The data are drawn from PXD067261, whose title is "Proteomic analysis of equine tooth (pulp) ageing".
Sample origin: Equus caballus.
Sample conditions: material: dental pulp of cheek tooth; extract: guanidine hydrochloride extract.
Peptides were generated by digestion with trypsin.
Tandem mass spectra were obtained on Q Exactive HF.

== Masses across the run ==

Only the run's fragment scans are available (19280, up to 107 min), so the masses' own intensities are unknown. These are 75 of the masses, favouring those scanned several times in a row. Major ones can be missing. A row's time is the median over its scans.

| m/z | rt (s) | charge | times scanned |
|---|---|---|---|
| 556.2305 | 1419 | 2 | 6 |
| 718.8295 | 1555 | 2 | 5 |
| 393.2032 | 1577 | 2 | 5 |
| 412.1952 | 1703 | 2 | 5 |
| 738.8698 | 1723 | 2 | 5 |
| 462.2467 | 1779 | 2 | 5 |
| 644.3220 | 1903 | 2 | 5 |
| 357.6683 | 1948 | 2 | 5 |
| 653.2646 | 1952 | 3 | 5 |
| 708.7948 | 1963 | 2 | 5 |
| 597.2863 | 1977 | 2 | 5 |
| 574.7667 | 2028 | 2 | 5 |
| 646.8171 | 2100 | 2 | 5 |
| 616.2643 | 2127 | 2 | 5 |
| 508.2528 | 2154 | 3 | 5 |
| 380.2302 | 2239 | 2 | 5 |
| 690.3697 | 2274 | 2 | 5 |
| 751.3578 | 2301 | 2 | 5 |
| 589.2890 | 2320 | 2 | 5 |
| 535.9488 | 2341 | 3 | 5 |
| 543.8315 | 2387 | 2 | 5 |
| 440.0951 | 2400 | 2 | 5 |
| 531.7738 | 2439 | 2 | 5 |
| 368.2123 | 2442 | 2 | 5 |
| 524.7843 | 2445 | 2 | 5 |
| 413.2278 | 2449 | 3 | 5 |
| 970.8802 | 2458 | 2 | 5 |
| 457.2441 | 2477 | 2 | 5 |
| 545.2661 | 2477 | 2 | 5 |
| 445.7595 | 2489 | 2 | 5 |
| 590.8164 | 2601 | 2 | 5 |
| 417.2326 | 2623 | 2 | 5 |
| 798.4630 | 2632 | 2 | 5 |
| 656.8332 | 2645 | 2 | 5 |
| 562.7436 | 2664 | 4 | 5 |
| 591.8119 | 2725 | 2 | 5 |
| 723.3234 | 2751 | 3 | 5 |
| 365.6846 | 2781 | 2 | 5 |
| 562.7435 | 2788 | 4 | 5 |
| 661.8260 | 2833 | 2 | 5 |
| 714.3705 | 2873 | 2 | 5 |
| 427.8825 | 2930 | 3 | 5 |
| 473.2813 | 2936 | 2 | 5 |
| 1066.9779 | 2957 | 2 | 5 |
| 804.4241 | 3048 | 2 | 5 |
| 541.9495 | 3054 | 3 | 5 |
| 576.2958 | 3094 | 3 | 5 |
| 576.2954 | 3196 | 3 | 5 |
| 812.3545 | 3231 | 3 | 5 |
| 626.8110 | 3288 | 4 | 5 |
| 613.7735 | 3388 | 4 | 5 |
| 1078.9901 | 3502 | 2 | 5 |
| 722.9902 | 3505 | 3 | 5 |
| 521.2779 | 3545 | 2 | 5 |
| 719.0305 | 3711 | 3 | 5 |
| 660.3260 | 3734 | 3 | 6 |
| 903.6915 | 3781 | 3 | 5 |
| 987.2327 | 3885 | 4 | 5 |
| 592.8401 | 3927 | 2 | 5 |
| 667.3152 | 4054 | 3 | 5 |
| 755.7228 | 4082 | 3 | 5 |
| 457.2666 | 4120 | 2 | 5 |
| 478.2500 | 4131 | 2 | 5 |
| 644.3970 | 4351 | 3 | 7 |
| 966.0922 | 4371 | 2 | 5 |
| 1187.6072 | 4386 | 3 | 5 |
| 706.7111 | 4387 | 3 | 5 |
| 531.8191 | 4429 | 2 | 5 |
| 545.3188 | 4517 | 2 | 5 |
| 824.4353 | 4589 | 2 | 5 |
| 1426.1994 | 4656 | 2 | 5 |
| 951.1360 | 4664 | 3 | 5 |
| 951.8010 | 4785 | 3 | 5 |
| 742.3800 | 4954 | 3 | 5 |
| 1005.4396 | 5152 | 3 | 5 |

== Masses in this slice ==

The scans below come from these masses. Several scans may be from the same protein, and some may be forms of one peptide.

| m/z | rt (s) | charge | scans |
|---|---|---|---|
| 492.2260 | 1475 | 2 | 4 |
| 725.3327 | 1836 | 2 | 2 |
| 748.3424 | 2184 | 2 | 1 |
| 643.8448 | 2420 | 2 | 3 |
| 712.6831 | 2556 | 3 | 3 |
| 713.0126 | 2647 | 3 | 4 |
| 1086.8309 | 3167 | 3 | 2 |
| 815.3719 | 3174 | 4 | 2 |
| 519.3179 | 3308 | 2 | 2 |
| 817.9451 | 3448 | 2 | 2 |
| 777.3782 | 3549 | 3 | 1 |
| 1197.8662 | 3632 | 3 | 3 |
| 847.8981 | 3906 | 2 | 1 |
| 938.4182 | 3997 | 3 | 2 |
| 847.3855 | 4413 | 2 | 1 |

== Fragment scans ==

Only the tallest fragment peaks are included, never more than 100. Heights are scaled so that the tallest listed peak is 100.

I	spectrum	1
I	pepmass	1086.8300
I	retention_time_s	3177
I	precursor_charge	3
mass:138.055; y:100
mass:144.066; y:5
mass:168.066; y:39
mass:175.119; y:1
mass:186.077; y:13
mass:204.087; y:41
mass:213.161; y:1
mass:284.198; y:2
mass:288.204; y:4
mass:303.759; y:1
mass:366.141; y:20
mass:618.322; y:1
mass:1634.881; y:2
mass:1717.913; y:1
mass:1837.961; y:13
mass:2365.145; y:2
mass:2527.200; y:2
Best hit: VLAITYLN(HexNAc4Hex5)ESQDLR selected as M+1
Match confidence: 90%
Alternative assignments: none in contention
Source protein: Histidine-rich glycoprotein (hrg, A0A915VF08)
Fragment ions:
138.055,HexNAc fragment oxonium
204.087,HexNAc oxonium
168.066,HexNAc-2H2O oxonium
366.141,HexHexNAc oxonium
186.077,HexNAc-H2O oxonium
1837.961,Y1
144.066,HexNAc fragment oxonium
288.204,y2
1634.881,Y0
2365.145,Y4
284.198,b3
2527.200,Y5
213.161,b2
175.119,y1
618.322,y5

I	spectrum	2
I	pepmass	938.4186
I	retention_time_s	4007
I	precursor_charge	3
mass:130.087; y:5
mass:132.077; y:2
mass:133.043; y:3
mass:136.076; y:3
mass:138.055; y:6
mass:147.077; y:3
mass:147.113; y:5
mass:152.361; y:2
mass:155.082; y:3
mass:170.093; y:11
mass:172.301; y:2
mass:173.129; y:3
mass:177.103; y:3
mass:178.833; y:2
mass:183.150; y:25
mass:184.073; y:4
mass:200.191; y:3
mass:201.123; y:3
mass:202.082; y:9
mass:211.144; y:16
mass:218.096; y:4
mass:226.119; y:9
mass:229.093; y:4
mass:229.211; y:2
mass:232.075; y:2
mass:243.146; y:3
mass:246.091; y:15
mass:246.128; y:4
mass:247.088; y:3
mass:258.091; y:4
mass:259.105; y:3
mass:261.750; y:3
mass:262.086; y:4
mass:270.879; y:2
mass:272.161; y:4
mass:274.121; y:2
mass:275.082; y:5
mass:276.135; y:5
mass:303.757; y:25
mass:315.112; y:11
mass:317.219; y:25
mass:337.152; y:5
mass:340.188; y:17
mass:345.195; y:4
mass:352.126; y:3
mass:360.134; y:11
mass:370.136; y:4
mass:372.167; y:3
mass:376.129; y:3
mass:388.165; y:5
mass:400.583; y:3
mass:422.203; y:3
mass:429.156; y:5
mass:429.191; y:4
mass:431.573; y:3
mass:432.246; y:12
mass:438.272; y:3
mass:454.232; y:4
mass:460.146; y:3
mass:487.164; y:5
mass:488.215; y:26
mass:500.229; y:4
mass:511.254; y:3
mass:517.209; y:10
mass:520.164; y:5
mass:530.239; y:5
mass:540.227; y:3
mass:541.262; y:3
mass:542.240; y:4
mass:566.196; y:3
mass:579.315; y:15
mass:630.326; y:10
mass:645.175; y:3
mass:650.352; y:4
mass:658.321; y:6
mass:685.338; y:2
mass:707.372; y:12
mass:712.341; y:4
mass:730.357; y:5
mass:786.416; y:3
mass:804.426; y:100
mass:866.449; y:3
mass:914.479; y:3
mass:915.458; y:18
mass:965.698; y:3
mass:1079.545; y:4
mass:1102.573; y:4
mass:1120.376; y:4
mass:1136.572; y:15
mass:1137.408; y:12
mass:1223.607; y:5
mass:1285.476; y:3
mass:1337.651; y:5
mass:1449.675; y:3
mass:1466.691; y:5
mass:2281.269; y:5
Best hit: NMNC(cam)IEM(ox)GGNPLENSGFQPGAFDGLK
Match confidence: 98%
Alternative assignments: none in contention
Source protein: Biglycan (BGN, O46403)
Fragment ions:
804.426,y8
488.215,internal PGAFD
183.150,internal PL-CO
317.219,y3
915.458,y9-NH3
340.188,internal PLE
211.144,internal PL
246.091,b2
579.315,y5
1136.572,y11
1137.408,b10
707.372,y7
432.246,y4
360.134,b3
517.209,internal NC(cam)IE
202.082,internal NS
226.119,internal QP
276.135,internal FQ
275.082,internal NC(cam)
520.164,b4
147.113,y1
1337.651,y13
1466.691,y14
130.087,y1-NH3
1223.607,y12
388.165,internal NC(cam)I
246.128,internal C(cam)I-CO
262.086,internal M(ox)GG
218.096,a2
454.232,internal NPLE
1079.545,y10
229.093,internal GGN
184.073,internal NS-H2O
650.352,y6
541.262,internal PLENS
914.479,y9-H2O
1449.675,y14-NH3
155.082,internal PG
786.416,y8-H2O
376.129,internal M(ox)GGN
259.105,internal NSG
133.043,imm C(cam)
247.088,internal NC(cam)-CO
274.121,internal C(cam)I

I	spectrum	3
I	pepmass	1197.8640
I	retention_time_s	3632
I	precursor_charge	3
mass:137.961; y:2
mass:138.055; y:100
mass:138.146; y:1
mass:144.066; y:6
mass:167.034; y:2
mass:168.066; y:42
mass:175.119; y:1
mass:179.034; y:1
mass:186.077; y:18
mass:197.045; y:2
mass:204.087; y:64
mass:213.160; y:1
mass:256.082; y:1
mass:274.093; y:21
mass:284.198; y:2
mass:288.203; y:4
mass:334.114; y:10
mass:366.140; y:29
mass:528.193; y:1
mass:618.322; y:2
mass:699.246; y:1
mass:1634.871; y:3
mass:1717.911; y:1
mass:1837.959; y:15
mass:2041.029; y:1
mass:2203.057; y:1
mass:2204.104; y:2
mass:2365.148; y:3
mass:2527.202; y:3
Best hit: VLAITYLNESQDLR plus an N-glycan near 1955 Da; its composition is open, taking the precursor as the M+2 isotope peak
Match confidence: 90%
Alternative assignments: none in contention
Source protein: Histidine-rich glycoprotein (hrg, A0A915VF08)
Fragment ions:
138.055,HexNAc fragment oxonium
204.087,HexNAc oxonium
168.066,HexNAc-2H2O oxonium
366.140,HexHexNAc oxonium
274.093,NeuAc-H2O oxonium
186.077,HexNAc-H2O oxonium
1837.959,Y1
144.066,HexNAc fragment oxonium
288.203,y2
2365.148,Y4
2527.202,Y5
1634.871,Y0
618.322,y5
284.198,b3
175.119,y1
213.160,b2
2041.029,Y2
528.193,Hex2HexNAc oxonium

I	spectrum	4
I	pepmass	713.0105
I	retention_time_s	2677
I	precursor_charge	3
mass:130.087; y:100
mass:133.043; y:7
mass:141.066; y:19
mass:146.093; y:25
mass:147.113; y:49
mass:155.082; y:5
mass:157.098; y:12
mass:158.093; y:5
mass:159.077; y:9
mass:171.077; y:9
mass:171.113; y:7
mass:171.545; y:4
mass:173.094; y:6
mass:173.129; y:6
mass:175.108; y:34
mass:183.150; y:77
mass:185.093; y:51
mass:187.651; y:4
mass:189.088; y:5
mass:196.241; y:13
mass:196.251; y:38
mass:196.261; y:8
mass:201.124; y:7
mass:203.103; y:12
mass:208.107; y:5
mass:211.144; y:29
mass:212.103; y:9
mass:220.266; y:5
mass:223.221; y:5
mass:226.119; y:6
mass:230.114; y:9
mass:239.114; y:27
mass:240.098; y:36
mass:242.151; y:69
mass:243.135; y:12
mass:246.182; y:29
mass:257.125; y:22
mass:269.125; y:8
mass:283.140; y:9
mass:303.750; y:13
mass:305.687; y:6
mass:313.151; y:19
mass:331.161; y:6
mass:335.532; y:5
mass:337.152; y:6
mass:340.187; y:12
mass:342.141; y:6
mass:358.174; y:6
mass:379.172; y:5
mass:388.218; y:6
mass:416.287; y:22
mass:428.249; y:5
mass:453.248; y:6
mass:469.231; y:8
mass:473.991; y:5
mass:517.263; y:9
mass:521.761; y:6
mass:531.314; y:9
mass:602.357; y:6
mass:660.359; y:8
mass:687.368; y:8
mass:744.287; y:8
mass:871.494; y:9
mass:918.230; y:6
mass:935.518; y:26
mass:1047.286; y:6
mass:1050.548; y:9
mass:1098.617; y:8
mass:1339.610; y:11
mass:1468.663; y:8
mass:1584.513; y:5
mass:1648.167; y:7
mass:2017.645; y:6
Best hit: TTQQPLEEC(cam)DFKEN(deam)GLVK
Match confidence: 99%
Alternative assignments: none in contention
Source protein: Uncharacterized protein (A0A9L0TAT0)
Fragment ions:
130.087,y1-NH3
185.093,b2-H2O
147.113,y1
175.108,a2
246.182,y2
935.518,y8
416.287,y4
313.151,b3-H2O
203.103,b2
340.187,internal PLE
1339.610,y11
531.314,y5
517.263,y9-NH3²⁺
1050.548,y9
744.287,internal PLEEC(cam)D
469.231,internal PLEE
660.359,y6
1468.663,y12
133.043,imm C(cam)
358.174,internal TQQ
331.161,b3

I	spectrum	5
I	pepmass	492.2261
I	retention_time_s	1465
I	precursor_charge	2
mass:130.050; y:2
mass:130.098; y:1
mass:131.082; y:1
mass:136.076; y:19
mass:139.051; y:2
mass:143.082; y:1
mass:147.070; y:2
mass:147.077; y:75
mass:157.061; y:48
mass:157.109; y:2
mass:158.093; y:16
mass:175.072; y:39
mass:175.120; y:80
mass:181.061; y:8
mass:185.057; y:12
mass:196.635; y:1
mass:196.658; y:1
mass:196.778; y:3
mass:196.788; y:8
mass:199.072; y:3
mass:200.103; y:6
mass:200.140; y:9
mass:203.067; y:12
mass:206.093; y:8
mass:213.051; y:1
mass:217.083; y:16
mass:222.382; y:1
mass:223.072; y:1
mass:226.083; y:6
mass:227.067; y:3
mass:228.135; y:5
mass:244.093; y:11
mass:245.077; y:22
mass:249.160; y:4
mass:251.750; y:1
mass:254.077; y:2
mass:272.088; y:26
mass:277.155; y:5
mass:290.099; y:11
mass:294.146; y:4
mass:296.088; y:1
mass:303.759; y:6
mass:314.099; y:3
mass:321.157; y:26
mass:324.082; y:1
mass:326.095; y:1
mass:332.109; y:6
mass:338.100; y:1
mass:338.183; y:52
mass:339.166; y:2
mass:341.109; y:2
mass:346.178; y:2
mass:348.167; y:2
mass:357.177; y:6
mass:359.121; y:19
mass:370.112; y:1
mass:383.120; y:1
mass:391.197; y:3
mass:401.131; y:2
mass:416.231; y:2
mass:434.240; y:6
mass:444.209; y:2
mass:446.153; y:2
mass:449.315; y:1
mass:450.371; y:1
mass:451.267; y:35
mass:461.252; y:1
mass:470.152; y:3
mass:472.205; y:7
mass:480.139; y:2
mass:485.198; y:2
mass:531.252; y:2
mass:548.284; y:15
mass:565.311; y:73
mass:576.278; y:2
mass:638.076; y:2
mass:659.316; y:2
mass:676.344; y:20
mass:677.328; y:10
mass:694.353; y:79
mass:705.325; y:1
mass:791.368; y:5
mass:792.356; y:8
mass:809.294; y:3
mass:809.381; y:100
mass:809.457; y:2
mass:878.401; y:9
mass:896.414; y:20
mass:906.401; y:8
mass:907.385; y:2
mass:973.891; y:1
Best hit: SSDENLYR
Match confidence: 99%
Alternative assignments: none in contention
Source protein: Uncharacterized protein (A0A9L0TAT0)
Fragment ions:
809.381,y6
175.120,y1
694.353,y5
147.077,a2
565.311,y4
338.183,y2
157.061,b2-H2O
175.072,b2
451.267,y3
321.157,y2-NH3
272.088,b3-H2O
245.077,internal DE
676.344,y5-H2O
896.414,y7
359.121,internal DEN
136.076,imm Y
217.083,internal DE-CO
158.093,y1-NH3
548.284,y4-NH3
203.067,internal SD
185.057,internal SD-H2O
244.093,internal EN
290.099,b3
677.328,y5-NH3
878.401,y7-H2O
200.140,internal NL-CO
792.356,y6-NH3
472.205,internal DENL
434.240,y3-NH3
332.109,internal SDE
226.083,internal EN-H2O
357.177,internal ENL
791.368,y6-H2O
228.135,internal NL
277.155,internal LY
249.160,internal LY-CO
391.197,internal NLY
314.099,internal SDE-H2O
227.067,internal DE-H2O
339.166,y5-NH3²⁺
157.109,y1-H2O
341.109,internal DEN-H2O
446.153,internal SDEN
401.131,b4-H2O

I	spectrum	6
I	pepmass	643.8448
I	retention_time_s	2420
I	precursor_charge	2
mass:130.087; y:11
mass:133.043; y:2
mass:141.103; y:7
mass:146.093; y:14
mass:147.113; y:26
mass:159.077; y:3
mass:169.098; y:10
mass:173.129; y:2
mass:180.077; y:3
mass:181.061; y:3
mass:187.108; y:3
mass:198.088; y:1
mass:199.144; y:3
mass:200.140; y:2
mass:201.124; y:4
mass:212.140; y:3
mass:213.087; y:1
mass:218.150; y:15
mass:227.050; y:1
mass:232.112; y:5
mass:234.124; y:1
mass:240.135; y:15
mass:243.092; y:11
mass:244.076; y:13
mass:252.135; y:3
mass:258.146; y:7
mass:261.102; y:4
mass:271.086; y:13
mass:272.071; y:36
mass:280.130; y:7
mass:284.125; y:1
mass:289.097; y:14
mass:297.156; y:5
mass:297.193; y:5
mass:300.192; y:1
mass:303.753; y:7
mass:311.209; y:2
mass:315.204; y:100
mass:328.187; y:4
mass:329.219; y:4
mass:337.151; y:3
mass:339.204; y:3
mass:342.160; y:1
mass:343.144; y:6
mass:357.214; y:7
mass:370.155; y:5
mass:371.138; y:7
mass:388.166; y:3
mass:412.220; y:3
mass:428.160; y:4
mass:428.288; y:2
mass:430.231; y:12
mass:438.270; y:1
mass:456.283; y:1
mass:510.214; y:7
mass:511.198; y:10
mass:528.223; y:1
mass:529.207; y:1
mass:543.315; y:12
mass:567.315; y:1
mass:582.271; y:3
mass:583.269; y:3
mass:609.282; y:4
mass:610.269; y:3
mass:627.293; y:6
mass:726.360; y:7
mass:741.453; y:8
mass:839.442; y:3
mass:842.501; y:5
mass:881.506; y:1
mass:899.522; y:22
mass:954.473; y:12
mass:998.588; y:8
Best hit: QC(cam)VGTVVLDPAK
Match confidence: 99%
Alternative assignments: none in contention
Source protein: Uncharacterized protein (A0A9L0TAT0)
Fragment ions:
315.204,y3
272.071,b2-NH3
147.113,y1
899.522,y9
218.150,y2
240.135,internal VGT-H2O
289.097,b2
271.086,b2-H2O
954.473,b9-H2O
430.231,y4
543.315,y5
130.087,y1-NH3
169.098,internal PA
998.588,y10
741.453,y7
371.138,b3-NH3
726.360,b7-H2O
258.146,internal VGT
357.214,internal VGTV
141.103,internal PA-CO
627.293,b6-H2O
842.501,y8
297.193,y3-H2O
370.155,b3-H2O
428.160,b4-NH3
328.187,internal VLD
201.124,y2-NH3
261.102,a2
199.144,internal VV
159.077,internal GT
388.166,b3
412.220,y4-H2O
839.442,b8-H2O
200.140,y2-H2O
133.043,imm C(cam)
881.506,y9-H2O
528.223,b5-H2O
284.125,internal DPA
213.087,internal DP
529.207,b5-NH3
300.192,internal TVV

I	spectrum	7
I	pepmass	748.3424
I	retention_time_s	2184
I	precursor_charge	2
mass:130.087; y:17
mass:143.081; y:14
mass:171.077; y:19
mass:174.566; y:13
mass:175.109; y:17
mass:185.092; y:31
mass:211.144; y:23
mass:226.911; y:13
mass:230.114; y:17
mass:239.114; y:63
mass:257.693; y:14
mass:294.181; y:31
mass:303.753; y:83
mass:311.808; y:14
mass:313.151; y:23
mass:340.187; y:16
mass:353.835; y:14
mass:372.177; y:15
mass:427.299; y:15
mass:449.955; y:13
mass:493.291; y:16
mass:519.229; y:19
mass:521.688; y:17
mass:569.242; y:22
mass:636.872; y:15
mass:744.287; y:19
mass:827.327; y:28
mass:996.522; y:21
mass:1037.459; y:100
Best hit: TTQQPLEEC(cam)DFK
Match confidence: 90%
Alternative assignments: none in contention
Source protein: Uncharacterized protein (A0A9L0TAT0)
Fragment ions:
1037.459,y8
185.092,b2-H2O
294.181,y2
827.327,y6
313.151,b3-H2O
569.242,y4
519.229,y8²⁺
744.287,internal PLEEC(cam)D
175.109,a2
130.087,y1-NH3
340.187,internal PLE
372.177,internal LEE

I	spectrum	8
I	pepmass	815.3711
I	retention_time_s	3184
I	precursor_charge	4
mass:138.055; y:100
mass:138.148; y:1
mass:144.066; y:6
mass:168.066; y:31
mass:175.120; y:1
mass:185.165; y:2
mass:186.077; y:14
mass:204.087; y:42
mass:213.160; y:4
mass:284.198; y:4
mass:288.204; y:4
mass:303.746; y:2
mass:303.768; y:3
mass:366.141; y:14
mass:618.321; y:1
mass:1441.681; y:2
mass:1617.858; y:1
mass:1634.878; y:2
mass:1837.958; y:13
Best hit: VLAITYLN(HexNAc4Hex5)ESQDLR selected as M+1
Match confidence: 90%
Alternative assignments: none in contention
Source protein: Histidine-rich glycoprotein (hrg, A0A915VF08)
Fragment ions:
138.055,HexNAc fragment oxonium
204.087,HexNAc oxonium
168.066,HexNAc-2H2O oxonium
186.077,HexNAc-H2O oxonium
366.141,HexHexNAc oxonium
1837.958,Y1
144.066,HexNAc fragment oxonium
284.198,b3
288.204,y2
213.160,b2
1634.878,Y0
185.165,a2
175.120,y1
618.321,y5

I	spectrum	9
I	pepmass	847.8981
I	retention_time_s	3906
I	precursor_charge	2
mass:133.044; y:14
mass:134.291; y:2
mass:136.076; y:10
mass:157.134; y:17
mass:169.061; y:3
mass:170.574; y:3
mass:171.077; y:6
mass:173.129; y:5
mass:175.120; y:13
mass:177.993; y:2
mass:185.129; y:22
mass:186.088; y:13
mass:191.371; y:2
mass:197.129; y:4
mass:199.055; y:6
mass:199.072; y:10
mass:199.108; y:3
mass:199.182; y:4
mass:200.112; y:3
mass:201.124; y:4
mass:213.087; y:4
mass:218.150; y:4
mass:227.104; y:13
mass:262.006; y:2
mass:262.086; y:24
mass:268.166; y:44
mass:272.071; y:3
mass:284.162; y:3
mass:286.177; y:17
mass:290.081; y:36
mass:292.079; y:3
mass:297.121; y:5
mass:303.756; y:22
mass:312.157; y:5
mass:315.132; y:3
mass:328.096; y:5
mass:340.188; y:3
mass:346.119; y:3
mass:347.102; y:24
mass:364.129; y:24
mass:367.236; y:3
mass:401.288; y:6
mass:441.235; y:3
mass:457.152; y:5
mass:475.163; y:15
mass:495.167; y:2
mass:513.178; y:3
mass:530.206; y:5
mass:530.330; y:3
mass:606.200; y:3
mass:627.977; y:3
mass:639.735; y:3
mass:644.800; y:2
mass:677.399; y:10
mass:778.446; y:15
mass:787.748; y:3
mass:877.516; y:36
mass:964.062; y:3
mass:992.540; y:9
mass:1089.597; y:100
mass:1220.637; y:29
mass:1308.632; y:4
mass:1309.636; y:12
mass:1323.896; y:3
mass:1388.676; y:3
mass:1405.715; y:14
Best hit: C(cam)EGQMPDVTFELLR
Match confidence: 99%
Alternative assignments: none in contention
Source protein: Alpha-1-B glycoprotein (A1BG, F6VJR6)
Fragment ions:
1089.597,y9
877.516,y7
290.081,b2
1220.637,y10
347.102,b3
262.086,a2
475.163,b4
778.446,y6
133.044,a1
1405.715,y12
186.088,internal GQ
175.120,y1
677.399,y5
992.540,y8
401.288,y3
173.129,internal VT-CO
297.121,internal EGQ-H2O
312.157,internal PDV
457.152,b4-H2O
201.124,internal VT
213.087,internal PD
315.132,internal EGQ
530.330,y4
272.071,b2-H2O
606.200,b5

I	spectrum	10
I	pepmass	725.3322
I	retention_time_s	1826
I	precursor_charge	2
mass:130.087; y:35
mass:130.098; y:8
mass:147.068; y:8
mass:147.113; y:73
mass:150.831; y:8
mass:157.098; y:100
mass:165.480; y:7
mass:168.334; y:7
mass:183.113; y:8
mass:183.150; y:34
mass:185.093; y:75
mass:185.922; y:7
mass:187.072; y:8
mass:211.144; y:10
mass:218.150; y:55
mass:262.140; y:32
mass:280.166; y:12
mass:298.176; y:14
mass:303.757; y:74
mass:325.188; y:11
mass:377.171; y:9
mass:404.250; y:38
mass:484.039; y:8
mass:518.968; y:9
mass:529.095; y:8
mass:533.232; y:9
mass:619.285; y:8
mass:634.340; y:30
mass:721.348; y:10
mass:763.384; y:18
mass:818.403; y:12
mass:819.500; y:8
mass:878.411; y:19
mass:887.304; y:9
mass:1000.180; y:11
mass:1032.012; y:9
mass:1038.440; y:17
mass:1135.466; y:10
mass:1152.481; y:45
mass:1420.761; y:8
Best hit: SPLNC(cam)DETESVAK
Match confidence: 99%
Alternative assignments: none in contention
Source protein: Histidine-rich glycoprotein (hrg, A0A915VF08)
Fragment ions:
157.098,a2
185.093,b2
147.113,y1
218.150,y2
1152.481,y10
404.250,y4
130.087,y1-NH3
183.150,internal PL-CO
634.340,y6
878.411,y8
763.384,y7
1038.440,y9
298.176,b3
280.166,b3-H2O
325.188,internal PLN
1135.466,y10-NH3
211.144,internal PL

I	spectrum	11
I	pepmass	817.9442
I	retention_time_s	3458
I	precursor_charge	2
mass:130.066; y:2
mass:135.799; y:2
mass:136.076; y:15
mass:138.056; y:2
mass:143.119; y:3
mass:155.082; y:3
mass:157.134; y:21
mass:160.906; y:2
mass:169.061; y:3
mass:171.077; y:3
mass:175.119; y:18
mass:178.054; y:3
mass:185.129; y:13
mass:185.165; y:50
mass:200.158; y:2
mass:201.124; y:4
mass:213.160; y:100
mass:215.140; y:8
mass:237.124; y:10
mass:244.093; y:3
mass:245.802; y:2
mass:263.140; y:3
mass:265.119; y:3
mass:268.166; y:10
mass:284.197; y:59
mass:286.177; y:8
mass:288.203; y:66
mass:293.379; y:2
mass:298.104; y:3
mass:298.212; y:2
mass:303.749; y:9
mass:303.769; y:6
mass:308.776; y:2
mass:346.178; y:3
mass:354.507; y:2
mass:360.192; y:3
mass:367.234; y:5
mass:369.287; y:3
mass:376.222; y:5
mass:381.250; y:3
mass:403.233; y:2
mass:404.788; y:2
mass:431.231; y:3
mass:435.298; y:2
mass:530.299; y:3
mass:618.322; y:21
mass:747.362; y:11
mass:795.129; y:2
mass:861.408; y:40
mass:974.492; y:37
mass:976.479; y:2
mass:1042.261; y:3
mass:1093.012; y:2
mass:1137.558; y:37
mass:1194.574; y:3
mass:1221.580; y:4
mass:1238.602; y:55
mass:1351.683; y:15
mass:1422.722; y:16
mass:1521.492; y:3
Best hit: VLAITYLNESQDLR
Match confidence: 99%
Alternative assignments: none in contention
Source protein: Histidine-rich glycoprotein (hrg, A0A915VF08)
Fragment ions:
213.160,b2
288.203,y2
284.197,b3
1238.602,y10
185.165,a2
861.408,y7
974.492,y8
1137.558,y9
157.134,internal LA-CO
618.322,y5
175.119,y1
1422.722,y12
1351.683,y11
136.076,imm Y
185.129,internal LA
747.362,y6
268.166,internal AIT-H2O
237.124,internal TY-CO
215.140,internal IT
286.177,internal AIT
1221.580,y10-NH3
265.119,internal TY
244.093,internal NE
298.212,internal LAI
403.233,y3

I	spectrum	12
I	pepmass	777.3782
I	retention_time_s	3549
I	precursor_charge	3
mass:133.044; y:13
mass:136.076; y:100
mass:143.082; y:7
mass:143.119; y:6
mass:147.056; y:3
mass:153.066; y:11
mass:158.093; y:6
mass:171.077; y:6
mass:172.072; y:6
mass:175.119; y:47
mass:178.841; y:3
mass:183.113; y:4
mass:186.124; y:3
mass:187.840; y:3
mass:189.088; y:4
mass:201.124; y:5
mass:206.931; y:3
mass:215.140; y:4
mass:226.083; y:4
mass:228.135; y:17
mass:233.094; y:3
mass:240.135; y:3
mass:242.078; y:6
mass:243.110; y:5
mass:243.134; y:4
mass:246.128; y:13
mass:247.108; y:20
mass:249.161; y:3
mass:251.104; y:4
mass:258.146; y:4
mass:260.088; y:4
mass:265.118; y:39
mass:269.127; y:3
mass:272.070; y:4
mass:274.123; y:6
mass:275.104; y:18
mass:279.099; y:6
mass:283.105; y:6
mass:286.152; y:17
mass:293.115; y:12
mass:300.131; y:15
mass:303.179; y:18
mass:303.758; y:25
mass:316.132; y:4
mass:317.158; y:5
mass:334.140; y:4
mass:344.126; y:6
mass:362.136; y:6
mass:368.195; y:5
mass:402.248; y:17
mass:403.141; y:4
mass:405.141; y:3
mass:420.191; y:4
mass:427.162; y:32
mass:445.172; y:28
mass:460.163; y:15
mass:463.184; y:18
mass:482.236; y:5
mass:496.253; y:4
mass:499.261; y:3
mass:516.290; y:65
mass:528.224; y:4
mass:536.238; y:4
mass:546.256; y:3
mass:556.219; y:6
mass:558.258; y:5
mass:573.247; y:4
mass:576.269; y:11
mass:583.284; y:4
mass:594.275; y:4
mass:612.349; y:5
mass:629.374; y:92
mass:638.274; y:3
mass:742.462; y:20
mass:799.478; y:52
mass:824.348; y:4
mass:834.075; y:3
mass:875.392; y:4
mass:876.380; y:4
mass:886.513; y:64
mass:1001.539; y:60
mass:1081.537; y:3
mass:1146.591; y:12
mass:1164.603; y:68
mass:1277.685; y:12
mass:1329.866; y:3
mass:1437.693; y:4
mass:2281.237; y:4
Best hit: EYSTIGNQC(cam)IYDSGILNVQR
Match confidence: 99%
Alternative assignments: none in contention
Source protein: Lipocalin/cytosolic fatty-acid binding domain-containing protein (LOC100050034, A0A9L0RS75)
Fragment ions:
136.076,imm Y
629.374,y5
1164.603,y10
516.290,y4
886.513,y8
1001.539,y9
799.478,y7
175.119,y1
265.118,a2
742.462,y6
275.104,b2-H2O
303.179,y2
463.184,b4-H2O
402.248,y3
286.152,y2-NH3
228.135,internal LN
460.163,internal GNQC(cam)
300.131,internal GNQ
133.044,imm C(cam)
246.128,internal C(cam)I-CO
293.115,b2
1146.591,y10-H2O
1277.685,y11
576.269,b5-H2O
158.093,y1-NH3
274.123,internal C(cam)I
171.077,internal ST-H2O
242.078,internal DSG-H2O
362.136,b3-H2O
279.099,internal YD
172.072,internal GN
612.349,y5-NH3
243.110,internal NQ
875.392,b8-H2O
876.380,b8-NH3
258.146,internal SGI
251.104,internal YS
260.088,internal DSG
594.275,b5
215.140,internal TI
189.088,internal ST
403.141,internal NQC(cam)
233.094,internal YS-H2O
499.261,y4-NH3
240.135,internal SGI-H2O

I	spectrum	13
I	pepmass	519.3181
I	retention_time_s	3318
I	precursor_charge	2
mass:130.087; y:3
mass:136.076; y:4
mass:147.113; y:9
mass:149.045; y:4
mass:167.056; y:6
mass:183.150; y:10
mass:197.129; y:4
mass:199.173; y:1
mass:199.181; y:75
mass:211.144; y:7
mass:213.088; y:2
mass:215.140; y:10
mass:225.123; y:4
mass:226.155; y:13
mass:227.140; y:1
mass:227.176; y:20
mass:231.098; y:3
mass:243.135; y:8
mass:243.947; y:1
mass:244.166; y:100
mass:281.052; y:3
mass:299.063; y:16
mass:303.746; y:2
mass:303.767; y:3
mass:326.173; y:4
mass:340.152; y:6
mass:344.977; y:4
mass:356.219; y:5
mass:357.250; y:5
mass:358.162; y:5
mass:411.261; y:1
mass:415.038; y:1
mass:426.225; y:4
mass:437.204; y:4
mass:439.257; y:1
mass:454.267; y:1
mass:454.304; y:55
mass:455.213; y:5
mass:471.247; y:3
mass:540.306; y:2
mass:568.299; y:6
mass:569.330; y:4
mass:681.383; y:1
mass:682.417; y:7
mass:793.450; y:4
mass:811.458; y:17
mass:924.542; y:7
Best hit: LLELDPLPK
Match confidence: 99%
Alternative assignments: none in contention
Source protein: Uncharacterized protein (A0A9L0TAT0)
Fragment ions:
244.166,y2
199.181,a2
454.304,y4
227.176,b2
811.458,y7
226.155,y2-H2O
215.140,internal LE-CO
183.150,internal PL-CO
147.113,y1
243.135,internal LE
924.542,y8
211.144,internal PL
682.417,y6
340.152,internal ELD-H2O
357.250,y3
358.162,internal ELD
356.219,b3
455.213,internal ELDP
225.123,internal LE-H2O
793.450,y7-H2O
326.173,internal LDP
569.330,y5
130.087,y1-NH3
471.247,internal LELD
213.088,internal DP
439.257,internal LDPL
681.383,b6
227.140,y2-NH3

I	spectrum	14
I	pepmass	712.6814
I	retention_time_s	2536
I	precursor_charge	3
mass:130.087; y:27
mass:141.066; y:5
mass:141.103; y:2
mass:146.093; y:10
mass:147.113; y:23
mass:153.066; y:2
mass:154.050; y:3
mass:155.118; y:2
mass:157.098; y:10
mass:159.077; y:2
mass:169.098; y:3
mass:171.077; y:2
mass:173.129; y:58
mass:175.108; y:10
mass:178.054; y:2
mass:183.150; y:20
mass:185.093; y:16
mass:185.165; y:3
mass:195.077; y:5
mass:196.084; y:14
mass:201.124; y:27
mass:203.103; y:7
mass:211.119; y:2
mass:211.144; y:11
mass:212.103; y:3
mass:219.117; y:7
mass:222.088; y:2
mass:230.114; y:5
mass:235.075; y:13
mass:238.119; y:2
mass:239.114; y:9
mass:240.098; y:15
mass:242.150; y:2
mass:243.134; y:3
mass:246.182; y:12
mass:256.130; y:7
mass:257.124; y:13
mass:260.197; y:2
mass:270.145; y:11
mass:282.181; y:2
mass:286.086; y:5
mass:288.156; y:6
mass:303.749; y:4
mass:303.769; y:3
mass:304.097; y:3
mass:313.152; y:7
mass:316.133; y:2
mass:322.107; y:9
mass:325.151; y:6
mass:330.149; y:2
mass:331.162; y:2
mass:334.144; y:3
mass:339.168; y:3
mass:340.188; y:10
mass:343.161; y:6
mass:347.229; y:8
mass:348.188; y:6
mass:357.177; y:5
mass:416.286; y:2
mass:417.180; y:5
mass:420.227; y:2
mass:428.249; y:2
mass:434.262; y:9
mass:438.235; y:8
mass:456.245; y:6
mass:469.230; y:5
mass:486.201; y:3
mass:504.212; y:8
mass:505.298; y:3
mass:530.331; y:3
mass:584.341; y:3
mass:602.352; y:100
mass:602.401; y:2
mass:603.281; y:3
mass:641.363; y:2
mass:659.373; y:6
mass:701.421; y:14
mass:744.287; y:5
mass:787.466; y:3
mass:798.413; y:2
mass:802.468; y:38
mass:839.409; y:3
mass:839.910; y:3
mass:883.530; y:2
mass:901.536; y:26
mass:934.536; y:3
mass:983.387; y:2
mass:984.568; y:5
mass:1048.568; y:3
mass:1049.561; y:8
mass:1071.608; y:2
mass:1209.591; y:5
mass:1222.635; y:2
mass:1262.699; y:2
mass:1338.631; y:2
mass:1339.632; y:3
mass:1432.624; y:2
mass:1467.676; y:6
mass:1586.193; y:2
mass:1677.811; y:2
Relative to scan 4, this peptide measures about 0.99 Da lighter. The peaks in common include scan 4's b2, b3, y1, y2 and y4. Moved by the same mass: scan 4's y5 to 530.331, y6 to 659.373, y8 to 934.536, y9 to 1049.561, y11 to 1338.631.
Best hit: TTQQPLEEC(cam)DFKENGLVK
Match confidence: 99%
Alternative assignments: none in contention
Source protein: Uncharacterized protein (A0A9L0TAT0)
Fragment ions:
130.087,y1-NH3
147.113,y1
185.093,b2-H2O
246.182,y2
175.108,a2
1049.561,y9
203.103,b2
313.152,b3-H2O
1467.676,y12
659.373,y6
1209.591,y10
530.331,y5
787.466,y7
934.536,y8
839.910,y14²⁺ iso1
1339.632,y11 iso1
839.409,y14²⁺
416.286,y4
1677.811,y14
641.363,y6-H2O
331.162,b3
1338.631,y11

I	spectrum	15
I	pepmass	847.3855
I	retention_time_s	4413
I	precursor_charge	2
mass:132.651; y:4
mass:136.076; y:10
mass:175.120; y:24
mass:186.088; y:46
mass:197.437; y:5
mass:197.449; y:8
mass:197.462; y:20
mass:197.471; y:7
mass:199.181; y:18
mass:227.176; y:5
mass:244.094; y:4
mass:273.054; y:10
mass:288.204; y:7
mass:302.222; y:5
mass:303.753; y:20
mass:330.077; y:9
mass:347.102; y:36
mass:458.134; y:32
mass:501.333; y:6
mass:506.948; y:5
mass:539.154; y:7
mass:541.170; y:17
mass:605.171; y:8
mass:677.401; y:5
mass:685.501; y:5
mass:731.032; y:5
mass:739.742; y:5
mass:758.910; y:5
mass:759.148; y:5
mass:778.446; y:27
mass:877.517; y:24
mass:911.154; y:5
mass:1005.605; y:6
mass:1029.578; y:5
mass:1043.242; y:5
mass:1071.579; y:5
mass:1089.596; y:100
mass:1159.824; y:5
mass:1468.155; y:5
Compared with scan 9, this peptide measures about 1.03 Da lighter. Shared peaks include that scan's y1, y5, y6, y7 and y9. Moved by the same mass: that scan's b5 to 605.171.
Best hit: C(pyrocam)EGQM(ox)PDVTFELLR
Match confidence: 75%
Alternative assignments: none in contention
Source protein: Alpha-1-B glycoprotein (A1BG, F6VJR6), if the peptide is right
Fragment ions:
1089.596,y9
186.088,internal GQ
458.134,b4
778.446,y6
175.120,y1
877.517,y7
199.181,internal LL-CO
541.170,b5-CH4SO
273.054,b2
330.077,b3
605.171,b5
288.204,y2
1071.579,y9-H2O
677.401,y5
227.176,internal LL

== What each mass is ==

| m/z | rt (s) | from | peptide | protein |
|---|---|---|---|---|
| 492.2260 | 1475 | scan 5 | SSDENLYR | Uncharacterized protein (A0A9L0TAT0) |
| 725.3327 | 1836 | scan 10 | SPLNC(cam)DETESVAK | hrg |
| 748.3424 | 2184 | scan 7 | TTQQPLEEC(cam)DFK | Uncharacterized protein (A0A9L0TAT0) |
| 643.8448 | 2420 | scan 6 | QC(cam)VGTVVLDPAK | Uncharacterized protein (A0A9L0TAT0) |
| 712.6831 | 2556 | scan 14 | TTQQPLEEC(cam)DFKENGLVK | Uncharacterized protein (A0A9L0TAT0) |
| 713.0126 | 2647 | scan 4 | TTQQPLEEC(cam)DFKEN(deam)GLVK | Uncharacterized protein (A0A9L0TAT0) |
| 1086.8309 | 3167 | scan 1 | VLAITYLN(HexNAc4Hex5)ESQDLR selected as M+1 | hrg |
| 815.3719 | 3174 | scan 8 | VLAITYLN(HexNAc4Hex5)ESQDLR selected as M+1 | hrg |
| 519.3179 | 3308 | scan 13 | LLELDPLPK | Uncharacterized protein (A0A9L0TAT0) |
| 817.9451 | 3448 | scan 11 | VLAITYLNESQDLR | hrg |
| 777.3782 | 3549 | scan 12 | EYSTIGNQC(cam)IYDSGILNVQR | Lipocalin/cytosolic fatty-acid binding domain-containing protein (A0A9L0RS75) |
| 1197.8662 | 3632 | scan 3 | VLAITYLNESQDLR with an N-glycan of about 1955 Da, composition not settled, taking the precursor as the M+2 isotope peak | hrg |
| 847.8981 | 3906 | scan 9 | C(cam)EGQMPDVTFELLR | A1BG |
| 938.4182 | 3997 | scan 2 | NMNC(cam)IEM(ox)GGNPLENSGFQPGAFDGLK | BGN |
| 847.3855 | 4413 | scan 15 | C(pyrocam)EGQM(ox)PDVTFELLR (uncertain) | A1BG, if the peptide is right |

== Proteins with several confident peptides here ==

- Scans 1, 3, 8, 10 and 11: 2 peptides of Histidine-rich glycoprotein (hrg, A0A915VF08). These scans cover residues 23-35 and 110-123 of its 509 residues.
- Scans 4, 5, 6, 7, 13 and 14: 5 peptides of Uncharacterized protein (A0A9L0TAT0). These scans cover residues 102-118 and 141-170 of its 210 residues.